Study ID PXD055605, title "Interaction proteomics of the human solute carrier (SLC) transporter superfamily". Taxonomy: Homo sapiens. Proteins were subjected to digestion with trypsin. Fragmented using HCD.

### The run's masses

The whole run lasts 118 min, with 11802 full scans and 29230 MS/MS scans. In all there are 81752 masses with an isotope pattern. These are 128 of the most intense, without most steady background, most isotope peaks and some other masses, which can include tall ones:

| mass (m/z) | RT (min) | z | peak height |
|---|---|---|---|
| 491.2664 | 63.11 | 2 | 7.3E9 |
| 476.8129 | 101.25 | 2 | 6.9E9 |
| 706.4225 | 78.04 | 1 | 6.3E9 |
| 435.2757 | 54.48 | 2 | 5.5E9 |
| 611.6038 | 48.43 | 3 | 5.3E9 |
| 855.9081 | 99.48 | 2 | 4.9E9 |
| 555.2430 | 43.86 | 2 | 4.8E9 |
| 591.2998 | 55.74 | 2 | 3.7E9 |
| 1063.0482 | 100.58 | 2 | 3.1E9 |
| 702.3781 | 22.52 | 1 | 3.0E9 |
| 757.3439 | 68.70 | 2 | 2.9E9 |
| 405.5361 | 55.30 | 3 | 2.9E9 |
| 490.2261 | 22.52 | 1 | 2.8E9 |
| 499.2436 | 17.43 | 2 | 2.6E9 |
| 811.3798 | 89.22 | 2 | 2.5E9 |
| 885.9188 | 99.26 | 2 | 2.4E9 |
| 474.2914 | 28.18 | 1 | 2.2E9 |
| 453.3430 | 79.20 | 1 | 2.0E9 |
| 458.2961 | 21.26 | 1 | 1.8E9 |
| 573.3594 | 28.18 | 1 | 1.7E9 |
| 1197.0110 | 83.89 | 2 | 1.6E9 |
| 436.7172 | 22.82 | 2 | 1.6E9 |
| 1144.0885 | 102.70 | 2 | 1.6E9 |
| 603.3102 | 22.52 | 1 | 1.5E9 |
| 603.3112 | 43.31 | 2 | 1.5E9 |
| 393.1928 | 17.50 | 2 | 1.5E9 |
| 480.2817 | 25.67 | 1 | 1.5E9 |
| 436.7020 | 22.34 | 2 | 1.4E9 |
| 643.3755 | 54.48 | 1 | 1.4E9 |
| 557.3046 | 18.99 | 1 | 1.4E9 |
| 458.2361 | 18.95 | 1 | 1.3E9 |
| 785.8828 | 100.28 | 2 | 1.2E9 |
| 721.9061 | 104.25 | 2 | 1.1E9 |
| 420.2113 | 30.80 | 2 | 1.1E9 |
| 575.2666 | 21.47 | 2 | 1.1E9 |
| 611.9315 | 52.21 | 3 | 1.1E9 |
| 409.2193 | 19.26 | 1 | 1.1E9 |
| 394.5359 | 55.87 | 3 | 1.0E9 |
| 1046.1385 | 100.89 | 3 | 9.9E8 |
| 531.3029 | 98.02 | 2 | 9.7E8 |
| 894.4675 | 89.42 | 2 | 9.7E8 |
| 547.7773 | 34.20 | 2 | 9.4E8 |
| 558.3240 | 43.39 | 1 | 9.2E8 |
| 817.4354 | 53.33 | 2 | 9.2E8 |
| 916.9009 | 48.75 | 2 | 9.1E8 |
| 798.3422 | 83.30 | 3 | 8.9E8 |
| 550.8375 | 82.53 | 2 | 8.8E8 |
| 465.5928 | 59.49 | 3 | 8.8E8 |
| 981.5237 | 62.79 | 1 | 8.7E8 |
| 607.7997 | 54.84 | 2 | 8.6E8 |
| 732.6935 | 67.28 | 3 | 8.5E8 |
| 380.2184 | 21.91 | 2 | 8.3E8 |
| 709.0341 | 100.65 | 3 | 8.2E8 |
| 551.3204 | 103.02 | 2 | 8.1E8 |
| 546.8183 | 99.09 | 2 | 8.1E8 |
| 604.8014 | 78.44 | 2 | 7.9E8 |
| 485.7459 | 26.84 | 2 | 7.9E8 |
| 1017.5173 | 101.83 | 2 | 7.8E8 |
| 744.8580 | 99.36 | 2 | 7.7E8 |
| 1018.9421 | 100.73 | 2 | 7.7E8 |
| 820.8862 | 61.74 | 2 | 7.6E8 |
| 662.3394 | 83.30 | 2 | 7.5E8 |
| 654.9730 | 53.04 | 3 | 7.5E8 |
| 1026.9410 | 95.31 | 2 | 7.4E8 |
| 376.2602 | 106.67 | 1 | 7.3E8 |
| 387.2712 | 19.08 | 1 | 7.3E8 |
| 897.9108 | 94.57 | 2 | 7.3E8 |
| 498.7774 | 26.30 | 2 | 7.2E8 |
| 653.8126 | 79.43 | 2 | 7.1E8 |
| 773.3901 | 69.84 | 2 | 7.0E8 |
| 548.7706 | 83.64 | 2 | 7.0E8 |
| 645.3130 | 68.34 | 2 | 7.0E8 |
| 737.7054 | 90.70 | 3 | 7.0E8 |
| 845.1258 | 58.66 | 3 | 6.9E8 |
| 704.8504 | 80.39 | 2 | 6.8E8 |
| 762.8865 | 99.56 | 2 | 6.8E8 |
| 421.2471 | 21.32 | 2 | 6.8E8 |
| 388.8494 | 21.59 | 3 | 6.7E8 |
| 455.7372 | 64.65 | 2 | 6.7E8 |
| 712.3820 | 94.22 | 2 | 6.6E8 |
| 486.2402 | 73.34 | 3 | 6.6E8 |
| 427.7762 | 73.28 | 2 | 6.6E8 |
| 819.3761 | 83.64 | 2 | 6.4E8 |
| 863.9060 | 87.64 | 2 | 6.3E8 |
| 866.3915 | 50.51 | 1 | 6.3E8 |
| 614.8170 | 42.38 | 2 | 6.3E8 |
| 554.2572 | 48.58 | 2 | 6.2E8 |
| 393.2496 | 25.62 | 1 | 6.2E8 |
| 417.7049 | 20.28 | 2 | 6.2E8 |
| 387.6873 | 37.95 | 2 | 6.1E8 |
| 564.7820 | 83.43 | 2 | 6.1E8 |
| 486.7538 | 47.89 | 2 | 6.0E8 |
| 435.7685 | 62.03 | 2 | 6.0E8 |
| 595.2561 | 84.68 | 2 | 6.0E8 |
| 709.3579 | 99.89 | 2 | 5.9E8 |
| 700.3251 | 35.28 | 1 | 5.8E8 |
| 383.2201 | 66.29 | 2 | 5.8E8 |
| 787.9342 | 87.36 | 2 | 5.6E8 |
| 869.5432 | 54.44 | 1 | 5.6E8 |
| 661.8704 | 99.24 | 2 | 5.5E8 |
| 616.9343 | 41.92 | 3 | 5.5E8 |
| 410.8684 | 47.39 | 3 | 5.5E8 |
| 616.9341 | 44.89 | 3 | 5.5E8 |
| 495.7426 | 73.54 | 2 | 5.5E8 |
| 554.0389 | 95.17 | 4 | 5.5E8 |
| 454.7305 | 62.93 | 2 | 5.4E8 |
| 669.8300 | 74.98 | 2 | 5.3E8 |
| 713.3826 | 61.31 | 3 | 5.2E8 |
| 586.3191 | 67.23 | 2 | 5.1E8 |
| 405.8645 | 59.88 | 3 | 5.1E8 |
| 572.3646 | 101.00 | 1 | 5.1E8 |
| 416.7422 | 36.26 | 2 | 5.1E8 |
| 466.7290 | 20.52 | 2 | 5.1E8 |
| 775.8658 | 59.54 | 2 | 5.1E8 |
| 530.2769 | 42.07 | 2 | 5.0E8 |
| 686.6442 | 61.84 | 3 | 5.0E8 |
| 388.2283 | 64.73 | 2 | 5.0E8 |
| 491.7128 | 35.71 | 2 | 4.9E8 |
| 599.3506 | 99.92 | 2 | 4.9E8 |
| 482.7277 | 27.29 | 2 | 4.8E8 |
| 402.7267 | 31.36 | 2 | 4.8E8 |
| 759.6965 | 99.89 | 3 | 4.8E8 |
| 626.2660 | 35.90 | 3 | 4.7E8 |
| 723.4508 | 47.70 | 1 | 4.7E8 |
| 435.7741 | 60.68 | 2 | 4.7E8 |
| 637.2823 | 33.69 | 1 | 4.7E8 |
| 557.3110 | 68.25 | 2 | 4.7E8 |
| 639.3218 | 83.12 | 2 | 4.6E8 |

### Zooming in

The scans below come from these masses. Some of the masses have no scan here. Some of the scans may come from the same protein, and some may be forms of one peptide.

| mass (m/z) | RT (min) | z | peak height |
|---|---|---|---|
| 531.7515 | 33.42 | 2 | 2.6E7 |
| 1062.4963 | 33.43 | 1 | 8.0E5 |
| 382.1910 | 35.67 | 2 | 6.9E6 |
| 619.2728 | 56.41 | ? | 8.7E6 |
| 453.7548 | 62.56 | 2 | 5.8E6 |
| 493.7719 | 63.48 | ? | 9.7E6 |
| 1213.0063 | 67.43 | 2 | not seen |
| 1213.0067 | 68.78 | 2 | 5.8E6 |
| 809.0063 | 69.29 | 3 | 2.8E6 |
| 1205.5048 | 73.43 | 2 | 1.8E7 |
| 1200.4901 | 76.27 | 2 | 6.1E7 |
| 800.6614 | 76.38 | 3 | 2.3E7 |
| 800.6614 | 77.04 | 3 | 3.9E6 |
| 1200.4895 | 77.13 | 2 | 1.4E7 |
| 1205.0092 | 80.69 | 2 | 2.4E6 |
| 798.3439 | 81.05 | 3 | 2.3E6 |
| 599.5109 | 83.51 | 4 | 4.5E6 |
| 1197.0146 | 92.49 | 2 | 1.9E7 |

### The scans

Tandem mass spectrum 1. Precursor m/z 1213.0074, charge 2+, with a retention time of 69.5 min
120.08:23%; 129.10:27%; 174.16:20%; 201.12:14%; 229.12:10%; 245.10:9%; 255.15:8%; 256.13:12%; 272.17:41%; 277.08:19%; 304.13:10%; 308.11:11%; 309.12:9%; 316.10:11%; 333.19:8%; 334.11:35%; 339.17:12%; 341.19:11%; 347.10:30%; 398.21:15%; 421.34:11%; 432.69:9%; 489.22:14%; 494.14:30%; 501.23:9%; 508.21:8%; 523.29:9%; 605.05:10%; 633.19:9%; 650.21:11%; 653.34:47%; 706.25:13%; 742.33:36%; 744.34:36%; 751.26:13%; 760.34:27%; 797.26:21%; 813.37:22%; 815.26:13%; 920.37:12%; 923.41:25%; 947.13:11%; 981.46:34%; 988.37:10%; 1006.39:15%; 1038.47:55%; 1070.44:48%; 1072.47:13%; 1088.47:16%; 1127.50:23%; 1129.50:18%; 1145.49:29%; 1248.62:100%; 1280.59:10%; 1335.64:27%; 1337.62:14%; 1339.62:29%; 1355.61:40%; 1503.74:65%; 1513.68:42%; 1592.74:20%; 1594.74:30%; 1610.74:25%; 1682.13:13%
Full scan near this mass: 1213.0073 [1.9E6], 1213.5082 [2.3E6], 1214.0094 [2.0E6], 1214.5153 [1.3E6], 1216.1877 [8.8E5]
Best match: SSFC[Carbamidomethyl]GEM[Oxidation]PASPLGPAC[Carbamidomethyl]P[Oxidation]SAGC[Carbamidomethyl]PR
ID confidence: 25%
Not ruled out: SSFC[Carbamidomethyl]GEM[Oxidation]PASPLGP[Oxidation]AC[Carbamidomethyl]PSAGC[Carbamidomethyl]PR (5%); SSFC[Carbamidomethyl]GEM[Oxidation]PASP[Oxidation]LGPAC[Carbamidomethyl]PSAGC[Carbamidomethyl]PR (5%)
From: Solute carrier family 15 member 3 (SLC15A3, Q8IY34), if the peptide is right
Labelled peaks for the leading candidate: F immonium = 120.08, y2-17 = 255.15, internal PAS = 256.13, y2 = 272.17, b3-18 = 304.13, internal GEM[Oxidation]-18 = 316.10, internal GEM[Oxidation] = 334.11, internal C[Carbamidomethyl]GE = 347.10, y4 = 489.22, internal C[Carbamidomethyl]GEM[Oxidation] = 494.14, internal PASPLG = 523.29, b6-18 = 650.21, y7-18 = 742.33, y7 = 760.34, b7-18 = 797.26, b7 = 815.26, y8 = 920.37, b10-64 = 1006.39, y10-18 = 1070.44, y10 = 1088.47, y11 = 1145.49, y13-18 = 1337.62, y13 = 1355.61, y15 = 1513.68, y16-18 = 1592.74, y16 = 1610.74

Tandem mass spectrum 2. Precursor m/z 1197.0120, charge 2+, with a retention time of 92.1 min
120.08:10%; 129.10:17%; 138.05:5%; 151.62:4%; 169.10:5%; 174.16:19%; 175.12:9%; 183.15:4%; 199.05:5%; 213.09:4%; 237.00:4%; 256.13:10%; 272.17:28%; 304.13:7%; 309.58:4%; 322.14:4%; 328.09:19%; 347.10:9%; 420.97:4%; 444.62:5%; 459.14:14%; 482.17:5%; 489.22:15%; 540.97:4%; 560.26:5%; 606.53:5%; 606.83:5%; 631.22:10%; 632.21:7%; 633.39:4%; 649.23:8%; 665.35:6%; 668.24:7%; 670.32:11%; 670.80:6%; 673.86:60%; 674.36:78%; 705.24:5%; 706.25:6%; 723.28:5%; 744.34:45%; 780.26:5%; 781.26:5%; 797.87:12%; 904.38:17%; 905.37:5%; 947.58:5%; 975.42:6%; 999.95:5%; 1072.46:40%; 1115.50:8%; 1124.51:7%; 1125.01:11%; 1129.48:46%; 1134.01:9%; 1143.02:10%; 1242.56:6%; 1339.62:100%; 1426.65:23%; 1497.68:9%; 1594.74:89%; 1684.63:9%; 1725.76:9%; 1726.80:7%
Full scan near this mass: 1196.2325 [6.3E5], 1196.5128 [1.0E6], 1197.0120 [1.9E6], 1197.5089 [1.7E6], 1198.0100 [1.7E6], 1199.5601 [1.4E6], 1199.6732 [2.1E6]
Best match: SSFC[Carbamidomethyl]GEMPASPLGPAC[Carbamidomethyl]PSAGC[Carbamidomethyl]PR
ID confidence: 99%
From: Solute carrier family 15 member 3 (SLC15A3, Q8IY34)
Labelled peaks: F immonium = 120.08, internal PA = 169.10, y1 = 175.12, internal PAS = 256.13, y2 = 272.17, b3-18 = 304.13, b3 = 322.14, internal C[Carbamidomethyl]GE = 347.10, b4 = 482.17, y4 = 489.22, y5 = 560.26, b6 = 668.24, y13^2 = 670.32, y7 = 744.34, b7-18 = 781.26, y16^2 = 797.87, y8 = 904.38, y9 = 975.42, y10 = 1072.46, y11 = 1129.48, y12 = 1242.56, y13 = 1339.62, y14 = 1426.65, y15 = 1497.68, y16 = 1594.74, y17 = 1725.76

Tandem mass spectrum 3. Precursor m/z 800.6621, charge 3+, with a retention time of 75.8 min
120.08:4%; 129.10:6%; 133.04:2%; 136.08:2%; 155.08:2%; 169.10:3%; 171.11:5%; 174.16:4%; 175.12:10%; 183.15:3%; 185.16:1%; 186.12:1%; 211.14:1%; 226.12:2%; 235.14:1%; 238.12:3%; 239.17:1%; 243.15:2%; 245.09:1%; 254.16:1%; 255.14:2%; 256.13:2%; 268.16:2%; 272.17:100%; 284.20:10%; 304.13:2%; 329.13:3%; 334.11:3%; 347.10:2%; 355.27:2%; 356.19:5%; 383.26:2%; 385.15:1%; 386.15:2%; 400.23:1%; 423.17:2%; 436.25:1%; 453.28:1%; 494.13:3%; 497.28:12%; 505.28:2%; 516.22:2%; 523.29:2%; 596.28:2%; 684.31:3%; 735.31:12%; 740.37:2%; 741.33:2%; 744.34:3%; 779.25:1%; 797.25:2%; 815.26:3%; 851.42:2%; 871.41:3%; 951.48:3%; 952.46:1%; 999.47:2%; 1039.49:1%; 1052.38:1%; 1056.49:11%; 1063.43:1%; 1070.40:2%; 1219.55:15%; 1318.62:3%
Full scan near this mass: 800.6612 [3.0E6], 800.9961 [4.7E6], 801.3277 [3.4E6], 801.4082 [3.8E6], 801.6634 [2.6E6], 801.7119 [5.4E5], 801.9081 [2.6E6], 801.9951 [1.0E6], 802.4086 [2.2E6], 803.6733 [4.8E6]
Best match: SSFC[Carbamidomethyl]GEM[Oxidation]PASPLGPAC[Carbamidomethyl]PSAGC[Trioxidation]PR
ID confidence: 40%
From: Solute carrier family 15 member 3 (SLC15A3, Q8IY34), if the peptide is right
Labelled peaks: F immonium = 120.08, C(cam) immonium = 133.04, internal GP = 155.08, internal PA = 169.10, internal LG = 171.11, y1 = 175.12, internal PL-28 = 183.15, internal PL = 211.14, internal GPA = 226.12, internal PAS-18 = 238.12, internal M[Oxidation]P = 245.09, y2-18 = 254.16, y2-17 = 255.14, internal PAS = 256.13, internal PLG = 268.16, y2 = 272.17, b3-18 = 304.13, internal PAC[Carbamidomethyl] = 329.13, internal GEM[Oxidation] = 334.11, internal C[Carbamidomethyl]GE = 347.10, internal GPAC[Carbamidomethyl] = 386.15, y3 = 423.17, internal PLGPA = 436.25, internal C[Carbamidomethyl]GEM[Oxidation] = 494.13, internal PASPLG = 523.29, internal PLGPAC[Carbamidomethyl] = 596.28, y7 = 735.31, b7-18 = 797.25, b7 = 815.26, b10-18 = 1052.38, y10 = 1063.43, b10 = 1070.40

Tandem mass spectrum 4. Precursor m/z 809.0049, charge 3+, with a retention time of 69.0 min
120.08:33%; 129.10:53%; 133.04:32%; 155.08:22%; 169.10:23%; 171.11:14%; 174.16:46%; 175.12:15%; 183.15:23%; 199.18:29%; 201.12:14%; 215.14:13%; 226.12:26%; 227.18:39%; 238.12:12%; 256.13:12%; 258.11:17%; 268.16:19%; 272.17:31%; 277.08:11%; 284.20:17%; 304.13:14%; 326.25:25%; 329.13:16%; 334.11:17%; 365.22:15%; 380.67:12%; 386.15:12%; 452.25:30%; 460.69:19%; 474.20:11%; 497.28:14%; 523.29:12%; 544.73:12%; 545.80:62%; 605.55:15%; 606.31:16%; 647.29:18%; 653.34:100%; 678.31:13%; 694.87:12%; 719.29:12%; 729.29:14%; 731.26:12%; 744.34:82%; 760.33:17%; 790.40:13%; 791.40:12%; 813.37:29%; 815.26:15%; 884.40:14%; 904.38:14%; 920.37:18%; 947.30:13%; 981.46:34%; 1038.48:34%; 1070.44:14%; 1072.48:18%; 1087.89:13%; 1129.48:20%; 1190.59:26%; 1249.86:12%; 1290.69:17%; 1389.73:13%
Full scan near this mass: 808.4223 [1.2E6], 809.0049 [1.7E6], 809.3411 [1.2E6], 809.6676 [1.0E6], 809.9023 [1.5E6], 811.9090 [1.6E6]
Best match: SSFC[Carbamidomethyl]GEM[Oxidation]PASP[Oxidation]LGPAC[Carbamidomethyl]PSAGC[Carbamidomethyl]PR
ID confidence: 30%
Not ruled out: SSFC[Carbamidomethyl]GEM[Oxidation]PASPLGPAC[Carbamidomethyl]P[Oxidation]SAGC[Carbamidomethyl]PR (5%)
From: Solute carrier family 15 member 3 (SLC15A3, Q8IY34), if the peptide is right
Labelled peaks for the leading candidate: F immonium = 120.08, C(cam) immonium = 133.04, y1 = 175.12, y2 = 272.17, b3-18 = 304.13, y6 = 647.29, y13^2 = 678.31, y7 = 744.34, b7 = 815.26, y8 = 904.38, y10 = 1072.48, y11 = 1129.48

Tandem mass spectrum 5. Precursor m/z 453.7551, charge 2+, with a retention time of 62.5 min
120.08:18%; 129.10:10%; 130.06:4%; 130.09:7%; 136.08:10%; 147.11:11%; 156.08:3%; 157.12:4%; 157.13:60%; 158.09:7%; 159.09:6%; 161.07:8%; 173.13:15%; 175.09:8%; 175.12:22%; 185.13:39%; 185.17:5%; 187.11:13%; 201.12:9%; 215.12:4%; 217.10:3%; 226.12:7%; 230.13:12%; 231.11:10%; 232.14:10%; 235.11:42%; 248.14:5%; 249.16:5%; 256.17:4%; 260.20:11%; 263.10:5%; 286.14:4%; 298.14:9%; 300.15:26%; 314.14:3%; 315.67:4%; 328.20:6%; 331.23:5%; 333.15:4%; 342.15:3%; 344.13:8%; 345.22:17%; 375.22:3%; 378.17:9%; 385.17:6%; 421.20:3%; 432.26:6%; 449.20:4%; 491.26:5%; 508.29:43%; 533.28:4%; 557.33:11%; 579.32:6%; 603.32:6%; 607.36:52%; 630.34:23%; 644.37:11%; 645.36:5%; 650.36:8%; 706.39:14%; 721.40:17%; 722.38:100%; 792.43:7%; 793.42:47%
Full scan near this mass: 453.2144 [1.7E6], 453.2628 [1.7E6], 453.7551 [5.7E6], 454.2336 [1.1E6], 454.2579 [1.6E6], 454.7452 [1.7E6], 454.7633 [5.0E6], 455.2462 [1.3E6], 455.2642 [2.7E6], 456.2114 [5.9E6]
Best match: LADVYLGR
ID confidence: 99%
From: Solute carrier family 15 member 3 (SLC15A3, Q8IY34)
Labelled peaks: Y immonium = 136.08, a2 = 157.13, y1-17 = 158.09, y1 = 175.12, b2 = 185.13, y2-17 = 215.12, y2 = 232.14, internal ADV = 286.14, b3 = 300.15, y3-17 = 328.20, y3 = 345.22, internal DVY = 378.17, internal ADVY = 449.20, y4-17 = 491.26, y4 = 508.29, y5 = 607.36, y6 = 722.38, y7 = 793.42

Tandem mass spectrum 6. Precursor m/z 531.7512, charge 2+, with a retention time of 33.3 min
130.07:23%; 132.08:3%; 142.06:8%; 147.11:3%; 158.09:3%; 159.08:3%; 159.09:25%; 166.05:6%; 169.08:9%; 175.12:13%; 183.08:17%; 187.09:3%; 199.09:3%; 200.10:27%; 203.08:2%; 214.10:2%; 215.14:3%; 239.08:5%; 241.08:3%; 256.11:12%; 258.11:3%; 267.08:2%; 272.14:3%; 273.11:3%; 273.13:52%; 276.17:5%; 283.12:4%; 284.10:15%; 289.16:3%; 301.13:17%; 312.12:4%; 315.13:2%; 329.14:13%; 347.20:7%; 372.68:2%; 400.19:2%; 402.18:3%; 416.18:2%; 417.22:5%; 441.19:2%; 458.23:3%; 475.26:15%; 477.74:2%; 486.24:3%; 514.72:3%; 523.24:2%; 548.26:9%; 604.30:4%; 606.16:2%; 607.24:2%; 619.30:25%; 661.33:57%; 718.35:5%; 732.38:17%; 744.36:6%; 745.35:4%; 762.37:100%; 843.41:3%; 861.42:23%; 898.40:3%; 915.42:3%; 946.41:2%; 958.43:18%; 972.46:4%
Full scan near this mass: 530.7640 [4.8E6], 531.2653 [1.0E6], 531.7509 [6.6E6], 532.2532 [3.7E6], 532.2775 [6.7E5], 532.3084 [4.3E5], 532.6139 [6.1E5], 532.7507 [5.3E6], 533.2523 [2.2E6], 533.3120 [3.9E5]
Best match: NWTGEQATR
ID confidence: 99%
From: Solute carrier family 15 member 3 (SLC15A3, Q8IY34)
Labelled peaks: y1-17 = 158.09, internal TG = 159.08, W immonium = 159.09, y1 = 175.12, internal QA = 200.10, internal EQ = 258.11, a2 = 273.13, y2 = 276.17, b2-18 = 283.12, b2-17 = 284.10, b2 = 301.13, internal GEQ = 315.13, internal EQA = 329.14, y3 = 347.20, y7-18^2 = 372.68, b3 = 402.18, internal TGEQ = 416.18, y4-17 = 458.23, y4 = 475.26, precursor-17^2 = 523.24, y5 = 604.30, y6 = 661.33, y7-18 = 744.36, y7-17 = 745.35, y7 = 762.37

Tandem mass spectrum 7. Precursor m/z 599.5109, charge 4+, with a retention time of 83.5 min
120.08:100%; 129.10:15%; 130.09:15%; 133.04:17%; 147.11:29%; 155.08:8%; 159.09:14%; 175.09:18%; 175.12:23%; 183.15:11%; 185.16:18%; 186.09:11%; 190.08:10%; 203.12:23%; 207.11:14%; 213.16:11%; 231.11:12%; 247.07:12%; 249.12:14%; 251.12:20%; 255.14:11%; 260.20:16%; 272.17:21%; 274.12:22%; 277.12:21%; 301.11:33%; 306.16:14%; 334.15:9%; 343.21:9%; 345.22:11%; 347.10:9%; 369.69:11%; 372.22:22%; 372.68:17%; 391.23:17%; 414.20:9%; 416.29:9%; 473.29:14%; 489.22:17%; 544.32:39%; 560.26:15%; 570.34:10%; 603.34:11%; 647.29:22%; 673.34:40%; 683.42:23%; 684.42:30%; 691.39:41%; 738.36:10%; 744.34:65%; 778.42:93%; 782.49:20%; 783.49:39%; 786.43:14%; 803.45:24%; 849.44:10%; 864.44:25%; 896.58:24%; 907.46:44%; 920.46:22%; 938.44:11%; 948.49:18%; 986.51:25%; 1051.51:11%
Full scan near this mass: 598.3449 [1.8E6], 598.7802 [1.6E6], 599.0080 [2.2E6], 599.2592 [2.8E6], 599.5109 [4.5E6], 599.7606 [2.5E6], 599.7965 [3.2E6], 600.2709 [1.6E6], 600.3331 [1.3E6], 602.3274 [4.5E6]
Best match: SSFC[Carbamidomethyl]GEMPASPLGPAC[Carbamidomethyl]PSAGC[Carbamidomethyl]PR via the M+2 peak
ID confidence: 90%
From: Solute carrier family 15 member 3 (SLC15A3, Q8IY34)
Labelled peaks: F immonium = 120.08, C(cam) immonium = 133.04, y1 = 175.12, y2-17 = 255.14, y2 = 272.17, internal C[Carbamidomethyl]GE = 347.10, y7^2 = 372.68, y4 = 489.22, y5 = 560.26, y6 = 647.29, y7 = 744.34

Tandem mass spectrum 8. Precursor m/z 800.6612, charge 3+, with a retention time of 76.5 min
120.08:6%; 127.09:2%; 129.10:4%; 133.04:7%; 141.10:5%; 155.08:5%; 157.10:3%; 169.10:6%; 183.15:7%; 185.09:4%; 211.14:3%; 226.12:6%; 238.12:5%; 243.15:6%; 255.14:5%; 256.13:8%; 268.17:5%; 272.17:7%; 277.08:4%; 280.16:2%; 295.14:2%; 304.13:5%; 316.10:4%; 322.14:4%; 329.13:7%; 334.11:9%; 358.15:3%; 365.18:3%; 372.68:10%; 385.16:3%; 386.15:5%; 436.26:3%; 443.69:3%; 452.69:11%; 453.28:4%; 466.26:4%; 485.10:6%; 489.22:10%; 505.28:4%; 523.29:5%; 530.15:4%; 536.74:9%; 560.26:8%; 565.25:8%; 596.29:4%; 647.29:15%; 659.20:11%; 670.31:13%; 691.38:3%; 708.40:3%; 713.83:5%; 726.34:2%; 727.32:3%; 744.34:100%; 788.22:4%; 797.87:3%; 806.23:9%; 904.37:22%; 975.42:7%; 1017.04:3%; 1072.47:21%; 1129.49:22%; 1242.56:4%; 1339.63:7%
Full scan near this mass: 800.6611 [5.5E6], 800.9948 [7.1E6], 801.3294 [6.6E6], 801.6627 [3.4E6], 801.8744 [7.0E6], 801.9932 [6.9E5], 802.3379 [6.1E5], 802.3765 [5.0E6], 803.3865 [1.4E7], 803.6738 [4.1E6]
Compared with scan 2, this peptide measures about 6.95 Da heavier. The peaks in common include scan 2's y8, y9, y10, y11, y12, y13, y13^2 and y16^2.
Best match: SSFC[Trioxidation]GEM[Oxidation]PASPLGPAC[Carbamidomethyl]PSAGC[Carbamidomethyl]PR
ID confidence: 90%
From: Solute carrier family 15 member 3 (SLC15A3, Q8IY34)
Labelled peaks: F immonium = 120.08, internal GP-28 = 127.09, C(cam) immonium = 133.04, internal PA-28 = 141.10, internal GP = 155.08, internal SP-28 = 157.10, internal PA = 169.10, internal PL-28 = 183.15, internal SP = 185.09, internal PL = 211.14, internal GPA = 226.12, internal PAS-18 = 238.12, y2-17 = 255.14, internal PAS = 256.13, internal PLG = 268.17, y2 = 272.17, internal EM[Oxidation] = 277.08, b3-18 = 304.13, internal GEM[Oxidation]-18 = 316.10, b3 = 322.14, internal PAC[Carbamidomethyl] = 329.13, internal GEM[Oxidation] = 334.11, y7^2 = 372.68, internal GPAC[Carbamidomethyl] = 386.15, internal PLGPA = 436.26, y8-18^2 = 443.69, y8^2 = 452.69, internal PASPL = 466.26, y4 = 489.22, internal PASPLG = 523.29, b5 = 530.15, y10^2 = 536.74, y5 = 560.26, y11^2 = 565.25, internal PLGPAC[Carbamidomethyl] = 596.29, y6 = 647.29, b6 = 659.20, y13^2 = 670.31, y14^2 = 713.83, y7-18 = 726.34, y7-17 = 727.32, y7 = 744.34, b7-18 = 788.22, y16^2 = 797.87, b7 = 806.23, y8 = 904.37, y9 = 975.42, y10 = 1072.47, y11 = 1129.49, y12 = 1242.56, y13 = 1339.63

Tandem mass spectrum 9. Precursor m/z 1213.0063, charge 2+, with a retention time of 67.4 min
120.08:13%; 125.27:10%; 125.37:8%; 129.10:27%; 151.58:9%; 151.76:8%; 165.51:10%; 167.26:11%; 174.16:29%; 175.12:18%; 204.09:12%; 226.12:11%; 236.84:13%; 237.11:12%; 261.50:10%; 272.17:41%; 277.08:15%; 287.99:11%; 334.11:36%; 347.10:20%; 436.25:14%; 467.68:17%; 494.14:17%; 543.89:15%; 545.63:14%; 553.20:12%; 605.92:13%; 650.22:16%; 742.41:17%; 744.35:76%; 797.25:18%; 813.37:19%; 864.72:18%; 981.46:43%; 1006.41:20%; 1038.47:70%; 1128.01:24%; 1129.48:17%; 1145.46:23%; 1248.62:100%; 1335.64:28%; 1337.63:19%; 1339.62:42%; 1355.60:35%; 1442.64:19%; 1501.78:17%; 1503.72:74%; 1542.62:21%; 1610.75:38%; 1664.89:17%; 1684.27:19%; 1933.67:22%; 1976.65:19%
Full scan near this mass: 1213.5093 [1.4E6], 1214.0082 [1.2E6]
Best match: SSFC[Carbamidomethyl]GEM[Oxidation]PASP[Oxidation]LGPAC[Carbamidomethyl]PSAGC[Carbamidomethyl]PR
ID confidence: 20%
Not ruled out: SSFC[Carbamidomethyl]GEM[Oxidation]PASPLGP[Oxidation]AC[Carbamidomethyl]PSAGC[Carbamidomethyl]PR (10%)
From: Solute carrier family 15 member 3 (SLC15A3, Q8IY34), if the peptide is right
Labelled peaks for the leading candidate: F immonium = 120.08, y1 = 175.12, internal GPA = 226.12, y2 = 272.17, internal GEM[Oxidation] = 334.11, internal C[Carbamidomethyl]GE = 347.10, internal C[Carbamidomethyl]GEM[Oxidation] = 494.14, b6-18 = 650.22, y7 = 744.35, b7-18 = 797.25, y11 = 1129.48, y13-18 = 1337.63, y13 = 1355.60, y14 = 1442.64, y16 = 1610.75

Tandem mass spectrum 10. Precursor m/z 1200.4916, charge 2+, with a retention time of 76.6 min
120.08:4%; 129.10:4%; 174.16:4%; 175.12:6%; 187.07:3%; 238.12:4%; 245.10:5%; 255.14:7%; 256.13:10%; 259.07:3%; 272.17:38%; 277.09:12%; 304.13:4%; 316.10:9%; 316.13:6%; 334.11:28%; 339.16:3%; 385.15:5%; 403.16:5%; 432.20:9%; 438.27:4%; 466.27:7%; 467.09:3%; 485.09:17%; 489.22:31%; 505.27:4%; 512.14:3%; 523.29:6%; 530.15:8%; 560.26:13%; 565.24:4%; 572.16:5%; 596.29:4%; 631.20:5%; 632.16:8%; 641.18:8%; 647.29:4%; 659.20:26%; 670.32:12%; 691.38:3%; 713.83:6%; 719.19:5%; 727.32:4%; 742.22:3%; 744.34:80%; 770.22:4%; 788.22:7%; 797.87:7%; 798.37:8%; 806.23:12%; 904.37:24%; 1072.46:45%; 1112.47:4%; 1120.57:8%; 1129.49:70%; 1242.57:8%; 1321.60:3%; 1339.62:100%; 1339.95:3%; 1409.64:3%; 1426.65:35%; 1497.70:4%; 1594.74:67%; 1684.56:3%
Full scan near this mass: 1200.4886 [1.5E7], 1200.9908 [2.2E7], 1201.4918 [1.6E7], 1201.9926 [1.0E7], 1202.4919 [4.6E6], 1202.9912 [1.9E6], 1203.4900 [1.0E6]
The same neutral mass as scan 8, at another charge and at about the same time. Recurring here: scan 8's y10, y11, y11^2, y12, y13, y13^2, y14^2 and y16^2.
Best match: SSFC[Trioxidation]GEM[Oxidation]PASPLGPAC[Carbamidomethyl]PSAGC[Carbamidomethyl]PR
ID confidence: 90%
From: Solute carrier family 15 member 3 (SLC15A3, Q8IY34)
Labelled peaks: F immonium = 120.08, y1 = 175.12, internal GE = 187.07, internal PAS-18 = 238.12, internal M[Oxidation]P = 245.10, y2-17 = 255.14, internal PAS = 256.13, internal EM[Oxidation]-18 = 259.07, y2 = 272.17, internal EM[Oxidation] = 277.09, b3-18 = 304.13, internal GEM[Oxidation]-18 = 316.10, internal M[Oxidation]PA = 316.13, internal GEM[Oxidation] = 334.11, internal M[Oxidation]PAS = 403.16, y3 = 432.20, internal PASPL = 466.27, y4 = 489.22, b5-18 = 512.14, internal PASPLG = 523.29, b5 = 530.15, y5 = 560.26, y11^2 = 565.24, internal PLGPAC[Carbamidomethyl] = 596.29, a6 = 631.20, b6-18 = 641.18, y6 = 647.29, b6 = 659.20, y13^2 = 670.32, y14^2 = 713.83, y7-17 = 727.32, y7 = 744.34, b7-18 = 788.22, y16^2 = 797.87, y16^2 13C = 798.37, b7 = 806.23, y8 = 904.37, y10 = 1072.46, y11 = 1129.49, y12 = 1242.57, y13-18 = 1321.60, y13 = 1339.62, y14-17 = 1409.64, y14 = 1426.65, y15 = 1497.70, y16 = 1594.74

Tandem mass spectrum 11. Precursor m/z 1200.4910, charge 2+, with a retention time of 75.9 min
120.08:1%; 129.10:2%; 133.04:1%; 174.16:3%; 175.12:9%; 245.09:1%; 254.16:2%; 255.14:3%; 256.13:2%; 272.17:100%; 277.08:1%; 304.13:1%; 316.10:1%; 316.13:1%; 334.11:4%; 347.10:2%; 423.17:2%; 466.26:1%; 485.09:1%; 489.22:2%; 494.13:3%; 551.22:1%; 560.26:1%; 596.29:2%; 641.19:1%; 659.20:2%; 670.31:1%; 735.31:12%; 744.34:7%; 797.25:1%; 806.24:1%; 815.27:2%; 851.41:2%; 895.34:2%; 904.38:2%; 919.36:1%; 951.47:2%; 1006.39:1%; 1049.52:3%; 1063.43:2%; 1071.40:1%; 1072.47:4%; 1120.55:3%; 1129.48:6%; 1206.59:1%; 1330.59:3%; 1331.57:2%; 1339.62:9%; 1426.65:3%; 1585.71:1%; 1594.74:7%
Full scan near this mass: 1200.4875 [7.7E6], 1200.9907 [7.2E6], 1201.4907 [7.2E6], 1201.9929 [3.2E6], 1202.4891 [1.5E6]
Best match: SSFC[Carbamidomethyl]GEM[Oxidation]PASPLGPAC[Carbamidomethyl]PSAGC[Trioxidation]PR
ID confidence: 40%
From: Solute carrier family 15 member 3 (SLC15A3, Q8IY34), if the peptide is right
Labelled peaks: F immonium = 120.08, C(cam) immonium = 133.04, y1 = 175.12, internal M[Oxidation]P = 245.09, y2-18 = 254.16, y2-17 = 255.14, internal PAS = 256.13, y2 = 272.17, internal EM[Oxidation] = 277.08, b3-18 = 304.13, internal GEM[Oxidation]-18 = 316.10, internal M[Oxidation]PA = 316.13, internal GEM[Oxidation] = 334.11, internal C[Carbamidomethyl]GE = 347.10, y3 = 423.17, internal PASPL = 466.26, y5 = 551.22, internal PLGPAC[Carbamidomethyl] = 596.29, y7 = 735.31, b7-18 = 797.25, b7 = 815.27, y8 = 895.34, b9-64 = 919.36, b10-64 = 1006.39, y10 = 1063.43, y13 = 1330.59, y16 = 1585.71

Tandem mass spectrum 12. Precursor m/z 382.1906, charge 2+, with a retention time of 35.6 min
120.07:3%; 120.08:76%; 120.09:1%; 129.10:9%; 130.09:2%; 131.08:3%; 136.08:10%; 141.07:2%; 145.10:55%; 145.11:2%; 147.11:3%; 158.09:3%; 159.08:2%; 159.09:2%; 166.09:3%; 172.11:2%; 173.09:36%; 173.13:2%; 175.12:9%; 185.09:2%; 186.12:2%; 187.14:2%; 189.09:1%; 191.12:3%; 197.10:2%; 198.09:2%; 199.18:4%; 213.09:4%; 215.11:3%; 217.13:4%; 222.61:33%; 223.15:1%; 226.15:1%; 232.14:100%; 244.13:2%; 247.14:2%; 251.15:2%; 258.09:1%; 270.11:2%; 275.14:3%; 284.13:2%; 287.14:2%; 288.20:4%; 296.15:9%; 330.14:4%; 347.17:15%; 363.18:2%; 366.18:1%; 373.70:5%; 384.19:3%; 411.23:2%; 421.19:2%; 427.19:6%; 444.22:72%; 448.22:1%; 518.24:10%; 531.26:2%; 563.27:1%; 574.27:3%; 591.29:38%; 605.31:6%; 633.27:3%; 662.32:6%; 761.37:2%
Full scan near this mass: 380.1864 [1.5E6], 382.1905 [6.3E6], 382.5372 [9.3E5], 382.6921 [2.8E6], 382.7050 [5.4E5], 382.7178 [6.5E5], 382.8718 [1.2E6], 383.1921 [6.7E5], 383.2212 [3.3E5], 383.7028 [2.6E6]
Best match: TAFPDGR
ID confidence: 99%
From: Solute carrier family 15 member 3 (SLC15A3, Q8IY34)
Labelled peaks: F immonium = 120.08, a2 = 145.10, y1-17 = 158.09, b2 = 173.09, y1 = 175.12, internal PD-28 = 185.09, internal PD = 213.09, y2-17 = 215.11, y4^2 = 222.61, y2 = 232.14, internal PDG = 270.11, y5^2 = 296.15, y3-17 = 330.14, y3 = 347.17, y4-17 = 427.19, y4 = 444.22, y5 = 591.29, y6 = 662.32

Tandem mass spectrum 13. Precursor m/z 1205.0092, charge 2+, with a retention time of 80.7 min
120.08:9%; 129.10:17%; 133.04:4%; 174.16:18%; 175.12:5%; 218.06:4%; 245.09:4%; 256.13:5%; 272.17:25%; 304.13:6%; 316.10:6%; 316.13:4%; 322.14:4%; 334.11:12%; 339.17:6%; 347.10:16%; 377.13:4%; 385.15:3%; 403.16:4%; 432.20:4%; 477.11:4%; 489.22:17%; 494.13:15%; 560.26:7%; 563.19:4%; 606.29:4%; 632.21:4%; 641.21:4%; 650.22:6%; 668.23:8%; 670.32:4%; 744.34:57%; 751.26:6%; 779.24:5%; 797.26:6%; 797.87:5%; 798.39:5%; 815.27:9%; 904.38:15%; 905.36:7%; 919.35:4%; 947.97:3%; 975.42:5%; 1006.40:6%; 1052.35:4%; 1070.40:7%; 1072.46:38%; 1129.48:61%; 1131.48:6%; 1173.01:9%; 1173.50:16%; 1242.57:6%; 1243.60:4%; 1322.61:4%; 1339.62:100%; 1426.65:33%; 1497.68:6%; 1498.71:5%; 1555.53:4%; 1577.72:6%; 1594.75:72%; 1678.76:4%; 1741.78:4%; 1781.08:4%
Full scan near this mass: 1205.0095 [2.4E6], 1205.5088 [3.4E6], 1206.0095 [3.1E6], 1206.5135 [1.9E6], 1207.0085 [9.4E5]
Against scan 10, this peptide measures about 9.04 Da heavier. Shared peaks include that scan's y11, y12, y13, y13^2, y14, y15, y16 and y16^2. Shifted by that mass: scan 10's b6 to 668.23, b7 to 815.27.
Best match: SSFC[Carbamidomethyl]GEM[Oxidation]PASPLGPAC[Carbamidomethyl]PSAGC[Carbamidomethyl]PR
ID confidence: 99%
From: Solute carrier family 15 member 3 (SLC15A3, Q8IY34)
Labelled peaks: F immonium = 120.08, C(cam) immonium = 133.04, y1 = 175.12, internal C[Carbamidomethyl]G = 218.06, internal M[Oxidation]P = 245.09, internal PAS = 256.13, y2 = 272.17, b3-18 = 304.13, internal GEM[Oxidation]-18 = 316.10, internal M[Oxidation]PA = 316.13, b3 = 322.14, internal GEM[Oxidation] = 334.11, internal C[Carbamidomethyl]GE = 347.10, internal M[Oxidation]PAS = 403.16, y3 = 432.20, y4 = 489.22, internal C[Carbamidomethyl]GEM[Oxidation] = 494.13, y5 = 560.26, b6-18 = 650.22, b6 = 668.23, y13^2 = 670.32, y7 = 744.34, b7-64 = 751.26, b7-18 = 797.26, y16^2 = 797.87, b7 = 815.27, y8 = 904.38, y9 = 975.42, b10-64 = 1006.40, b10 = 1070.40, y10 = 1072.46, y11 = 1129.48, precursor-64^2 = 1173.01, y12 = 1242.57, y13 = 1339.62, y14 = 1426.65, y15 = 1497.68, y16-17 = 1577.72, y16 = 1594.75, y17 = 1741.78

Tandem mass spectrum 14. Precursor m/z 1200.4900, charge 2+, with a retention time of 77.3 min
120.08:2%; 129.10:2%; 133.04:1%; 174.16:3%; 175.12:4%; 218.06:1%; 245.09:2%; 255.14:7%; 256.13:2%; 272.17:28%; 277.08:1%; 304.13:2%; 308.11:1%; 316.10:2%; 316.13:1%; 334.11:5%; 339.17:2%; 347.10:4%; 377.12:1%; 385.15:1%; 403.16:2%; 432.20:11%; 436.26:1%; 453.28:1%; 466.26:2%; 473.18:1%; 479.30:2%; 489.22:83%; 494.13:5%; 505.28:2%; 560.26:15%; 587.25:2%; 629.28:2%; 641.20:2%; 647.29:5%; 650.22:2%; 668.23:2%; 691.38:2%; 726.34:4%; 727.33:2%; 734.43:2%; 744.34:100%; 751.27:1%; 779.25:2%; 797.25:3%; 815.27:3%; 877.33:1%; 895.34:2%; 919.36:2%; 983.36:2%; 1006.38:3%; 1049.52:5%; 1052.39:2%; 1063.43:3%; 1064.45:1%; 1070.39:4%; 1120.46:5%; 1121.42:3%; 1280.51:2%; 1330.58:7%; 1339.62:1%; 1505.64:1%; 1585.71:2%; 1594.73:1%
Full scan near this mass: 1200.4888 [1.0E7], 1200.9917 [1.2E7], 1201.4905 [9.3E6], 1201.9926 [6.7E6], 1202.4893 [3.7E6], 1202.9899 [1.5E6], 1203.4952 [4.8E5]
The same precursor as scan 10. A modification may sit on another residue here, which would move the fragments between the two sites. The peaks in common include that scan's y1, y2, y3, y4, y5, y6 and y7.
Best match: SSFC[Carbamidomethyl]GEM[Oxidation]PASPLGPAC[Trioxidation]PSAGC[Carbamidomethyl]PR
ID confidence: 90%
From: Solute carrier family 15 member 3 (SLC15A3, Q8IY34)
Labelled peaks: F immonium = 120.08, C(cam) immonium = 133.04, y1 = 175.12, internal C[Carbamidomethyl]G = 218.06, internal M[Oxidation]P = 245.09, y2-17 = 255.14, internal PAS = 256.13, y2 = 272.17, internal EM[Oxidation] = 277.08, b3-18 = 304.13, internal FC[Carbamidomethyl] = 308.11, internal GEM[Oxidation]-18 = 316.10, internal M[Oxidation]PA = 316.13, internal GEM[Oxidation] = 334.11, internal C[Carbamidomethyl]GE = 347.10, internal M[Oxidation]PAS = 403.16, y3 = 432.20, internal PLGPA = 436.26, internal PASPL = 466.26, internal PSAGC[Carbamidomethyl] = 473.18, y4 = 489.22, internal C[Carbamidomethyl]GEM[Oxidation] = 494.13, y5 = 560.26, internal PLGPAC[Trioxidation] = 587.25, y6-18 = 629.28, y6 = 647.29, b6-18 = 650.22, b6 = 668.23, y7-18 = 726.34, y7-17 = 727.33, y7 = 744.34, b7-64 = 751.27, b7-18 = 797.25, b7 = 815.27, y8-18 = 877.33, y8 = 895.34, b9-64 = 919.36, b9 = 983.36, b10-18 = 1052.39, y10 = 1063.43, b10 = 1070.39, y13 = 1330.58, b15 = 1505.64, y16 = 1585.71

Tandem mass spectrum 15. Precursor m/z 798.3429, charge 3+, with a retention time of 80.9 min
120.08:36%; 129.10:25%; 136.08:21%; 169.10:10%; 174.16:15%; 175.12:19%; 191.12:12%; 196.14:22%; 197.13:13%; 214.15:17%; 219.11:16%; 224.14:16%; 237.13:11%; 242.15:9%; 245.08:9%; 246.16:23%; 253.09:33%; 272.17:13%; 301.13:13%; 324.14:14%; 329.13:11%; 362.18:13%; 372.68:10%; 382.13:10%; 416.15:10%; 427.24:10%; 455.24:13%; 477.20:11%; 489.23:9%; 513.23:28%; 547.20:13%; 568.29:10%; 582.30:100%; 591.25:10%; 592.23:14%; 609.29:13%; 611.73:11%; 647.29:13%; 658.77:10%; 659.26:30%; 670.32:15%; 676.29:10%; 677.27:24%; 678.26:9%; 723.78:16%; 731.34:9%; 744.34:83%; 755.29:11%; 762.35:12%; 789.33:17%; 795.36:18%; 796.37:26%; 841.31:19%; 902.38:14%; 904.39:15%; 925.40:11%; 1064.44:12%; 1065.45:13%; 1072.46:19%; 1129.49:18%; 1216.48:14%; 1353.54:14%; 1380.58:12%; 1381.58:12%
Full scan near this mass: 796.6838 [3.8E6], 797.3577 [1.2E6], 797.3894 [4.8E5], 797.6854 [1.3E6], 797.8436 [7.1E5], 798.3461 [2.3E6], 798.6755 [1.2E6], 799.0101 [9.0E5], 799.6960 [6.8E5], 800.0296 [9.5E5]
The same neutral mass as scan 2, at another charge, but 11 min earlier. Shared peaks include scan 2's y1, y2, y4, y7, y8, y10, y11 and y13^2.
Best match: SSFC[Carbamidomethyl]GEMPASPLGPAC[Carbamidomethyl]PSAGC[Carbamidomethyl]PR
ID confidence: 90%
From: Solute carrier family 15 member 3 (SLC15A3, Q8IY34)
Labelled peaks: F immonium = 120.08, y1 = 175.12, y2 = 272.17, y6^2 = 324.14, internal PAC[Carbamidomethyl] = 329.13, y7^2 = 372.68, y4 = 489.23, y6 = 647.29, y13^2 = 670.32, y7 = 744.34, y8 = 904.39, y10 = 1072.46, y11 = 1129.49

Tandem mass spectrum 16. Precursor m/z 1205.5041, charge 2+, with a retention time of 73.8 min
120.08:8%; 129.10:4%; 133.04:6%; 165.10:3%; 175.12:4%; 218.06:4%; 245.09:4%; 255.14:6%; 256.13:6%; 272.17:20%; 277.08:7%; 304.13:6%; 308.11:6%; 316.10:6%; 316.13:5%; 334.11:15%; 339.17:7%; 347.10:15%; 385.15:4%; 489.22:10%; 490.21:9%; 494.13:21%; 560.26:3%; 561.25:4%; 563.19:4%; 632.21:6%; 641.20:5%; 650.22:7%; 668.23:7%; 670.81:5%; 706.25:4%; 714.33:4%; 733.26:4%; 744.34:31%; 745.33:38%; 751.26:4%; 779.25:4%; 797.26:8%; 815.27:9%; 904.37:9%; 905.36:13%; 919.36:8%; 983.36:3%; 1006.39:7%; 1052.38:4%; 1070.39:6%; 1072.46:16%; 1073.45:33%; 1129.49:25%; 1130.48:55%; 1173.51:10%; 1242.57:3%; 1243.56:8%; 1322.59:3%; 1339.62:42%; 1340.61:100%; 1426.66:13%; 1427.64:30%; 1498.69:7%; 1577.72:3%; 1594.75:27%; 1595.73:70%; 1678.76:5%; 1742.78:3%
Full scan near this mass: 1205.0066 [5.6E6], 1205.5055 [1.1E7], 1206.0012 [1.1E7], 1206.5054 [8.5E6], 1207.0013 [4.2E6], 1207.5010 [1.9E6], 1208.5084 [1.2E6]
Best match: unassigned

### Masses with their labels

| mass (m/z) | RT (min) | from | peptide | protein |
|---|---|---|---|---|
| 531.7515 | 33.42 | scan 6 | NWTGEQATR | SLC15A3 |
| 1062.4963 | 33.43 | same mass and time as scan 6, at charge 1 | NWTGEQATR | SLC15A3 |
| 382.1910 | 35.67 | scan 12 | TAFPDGR | SLC15A3 |
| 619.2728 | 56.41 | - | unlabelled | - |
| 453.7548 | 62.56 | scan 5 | LADVYLGR | SLC15A3 |
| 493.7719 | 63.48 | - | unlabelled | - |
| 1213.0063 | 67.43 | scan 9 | SSFC[Carbamidomethyl]GEM[Oxidation]PASP[Oxidation]LGPAC[Carbamidomethyl]PSAGC[Carbamidomethyl]PR (only a guess) | SLC15A3, if the peptide is right |
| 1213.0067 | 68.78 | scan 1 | SSFC[Carbamidomethyl]GEM[Oxidation]PASPLGPAC[Carbamidomethyl]P[Oxidation]SAGC[Carbamidomethyl]PR (only a guess) | SLC15A3, if the peptide is right |
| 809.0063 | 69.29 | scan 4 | SSFC[Carbamidomethyl]GEM[Oxidation]PASP[Oxidation]LGPAC[Carbamidomethyl]PSAGC[Carbamidomethyl]PR (only a guess) | SLC15A3, if the peptide is right |
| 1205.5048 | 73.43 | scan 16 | unlabelled | - |
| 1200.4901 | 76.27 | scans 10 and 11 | SSFC[Trioxidation]GEM[Oxidation]PASPLGPAC[Carbamidomethyl]PSAGC[Carbamidomethyl]PR | SLC15A3 |
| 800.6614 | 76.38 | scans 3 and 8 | SSFC[Trioxidation]GEM[Oxidation]PASPLGPAC[Carbamidomethyl]PSAGC[Carbamidomethyl]PR | SLC15A3 |
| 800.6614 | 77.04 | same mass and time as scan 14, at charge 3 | SSFC[Carbamidomethyl]GEM[Oxidation]PASPLGPAC[Trioxidation]PSAGC[Carbamidomethyl]PR | SLC15A3 |
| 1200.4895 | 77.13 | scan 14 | SSFC[Carbamidomethyl]GEM[Oxidation]PASPLGPAC[Trioxidation]PSAGC[Carbamidomethyl]PR | SLC15A3 |
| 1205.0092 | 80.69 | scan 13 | SSFC[Carbamidomethyl]GEM[Oxidation]PASPLGPAC[Carbamidomethyl]PSAGC[Carbamidomethyl]PR | SLC15A3 |
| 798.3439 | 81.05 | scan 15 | SSFC[Carbamidomethyl]GEMPASPLGPAC[Carbamidomethyl]PSAGC[Carbamidomethyl]PR | SLC15A3 |
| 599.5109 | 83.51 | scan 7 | SSFC[Carbamidomethyl]GEMPASPLGPAC[Carbamidomethyl]PSAGC[Carbamidomethyl]PR via the M+2 peak | SLC15A3 |
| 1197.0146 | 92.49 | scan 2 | SSFC[Carbamidomethyl]GEMPASPLGPAC[Carbamidomethyl]PSAGC[Carbamidomethyl]PR | SLC15A3 |

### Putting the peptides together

- Scans 2, 5, 6, 7, 8, 10, 12, 13, 14 and 15: 4 peptides of Solute carrier family 15 member 3 (SLC15A3, Q8IY34). These scans cover residues 66-74, 93-100 and 121-150 of its 581 residues. Scans 1, 3, 4, 9 and 11 may belong here too.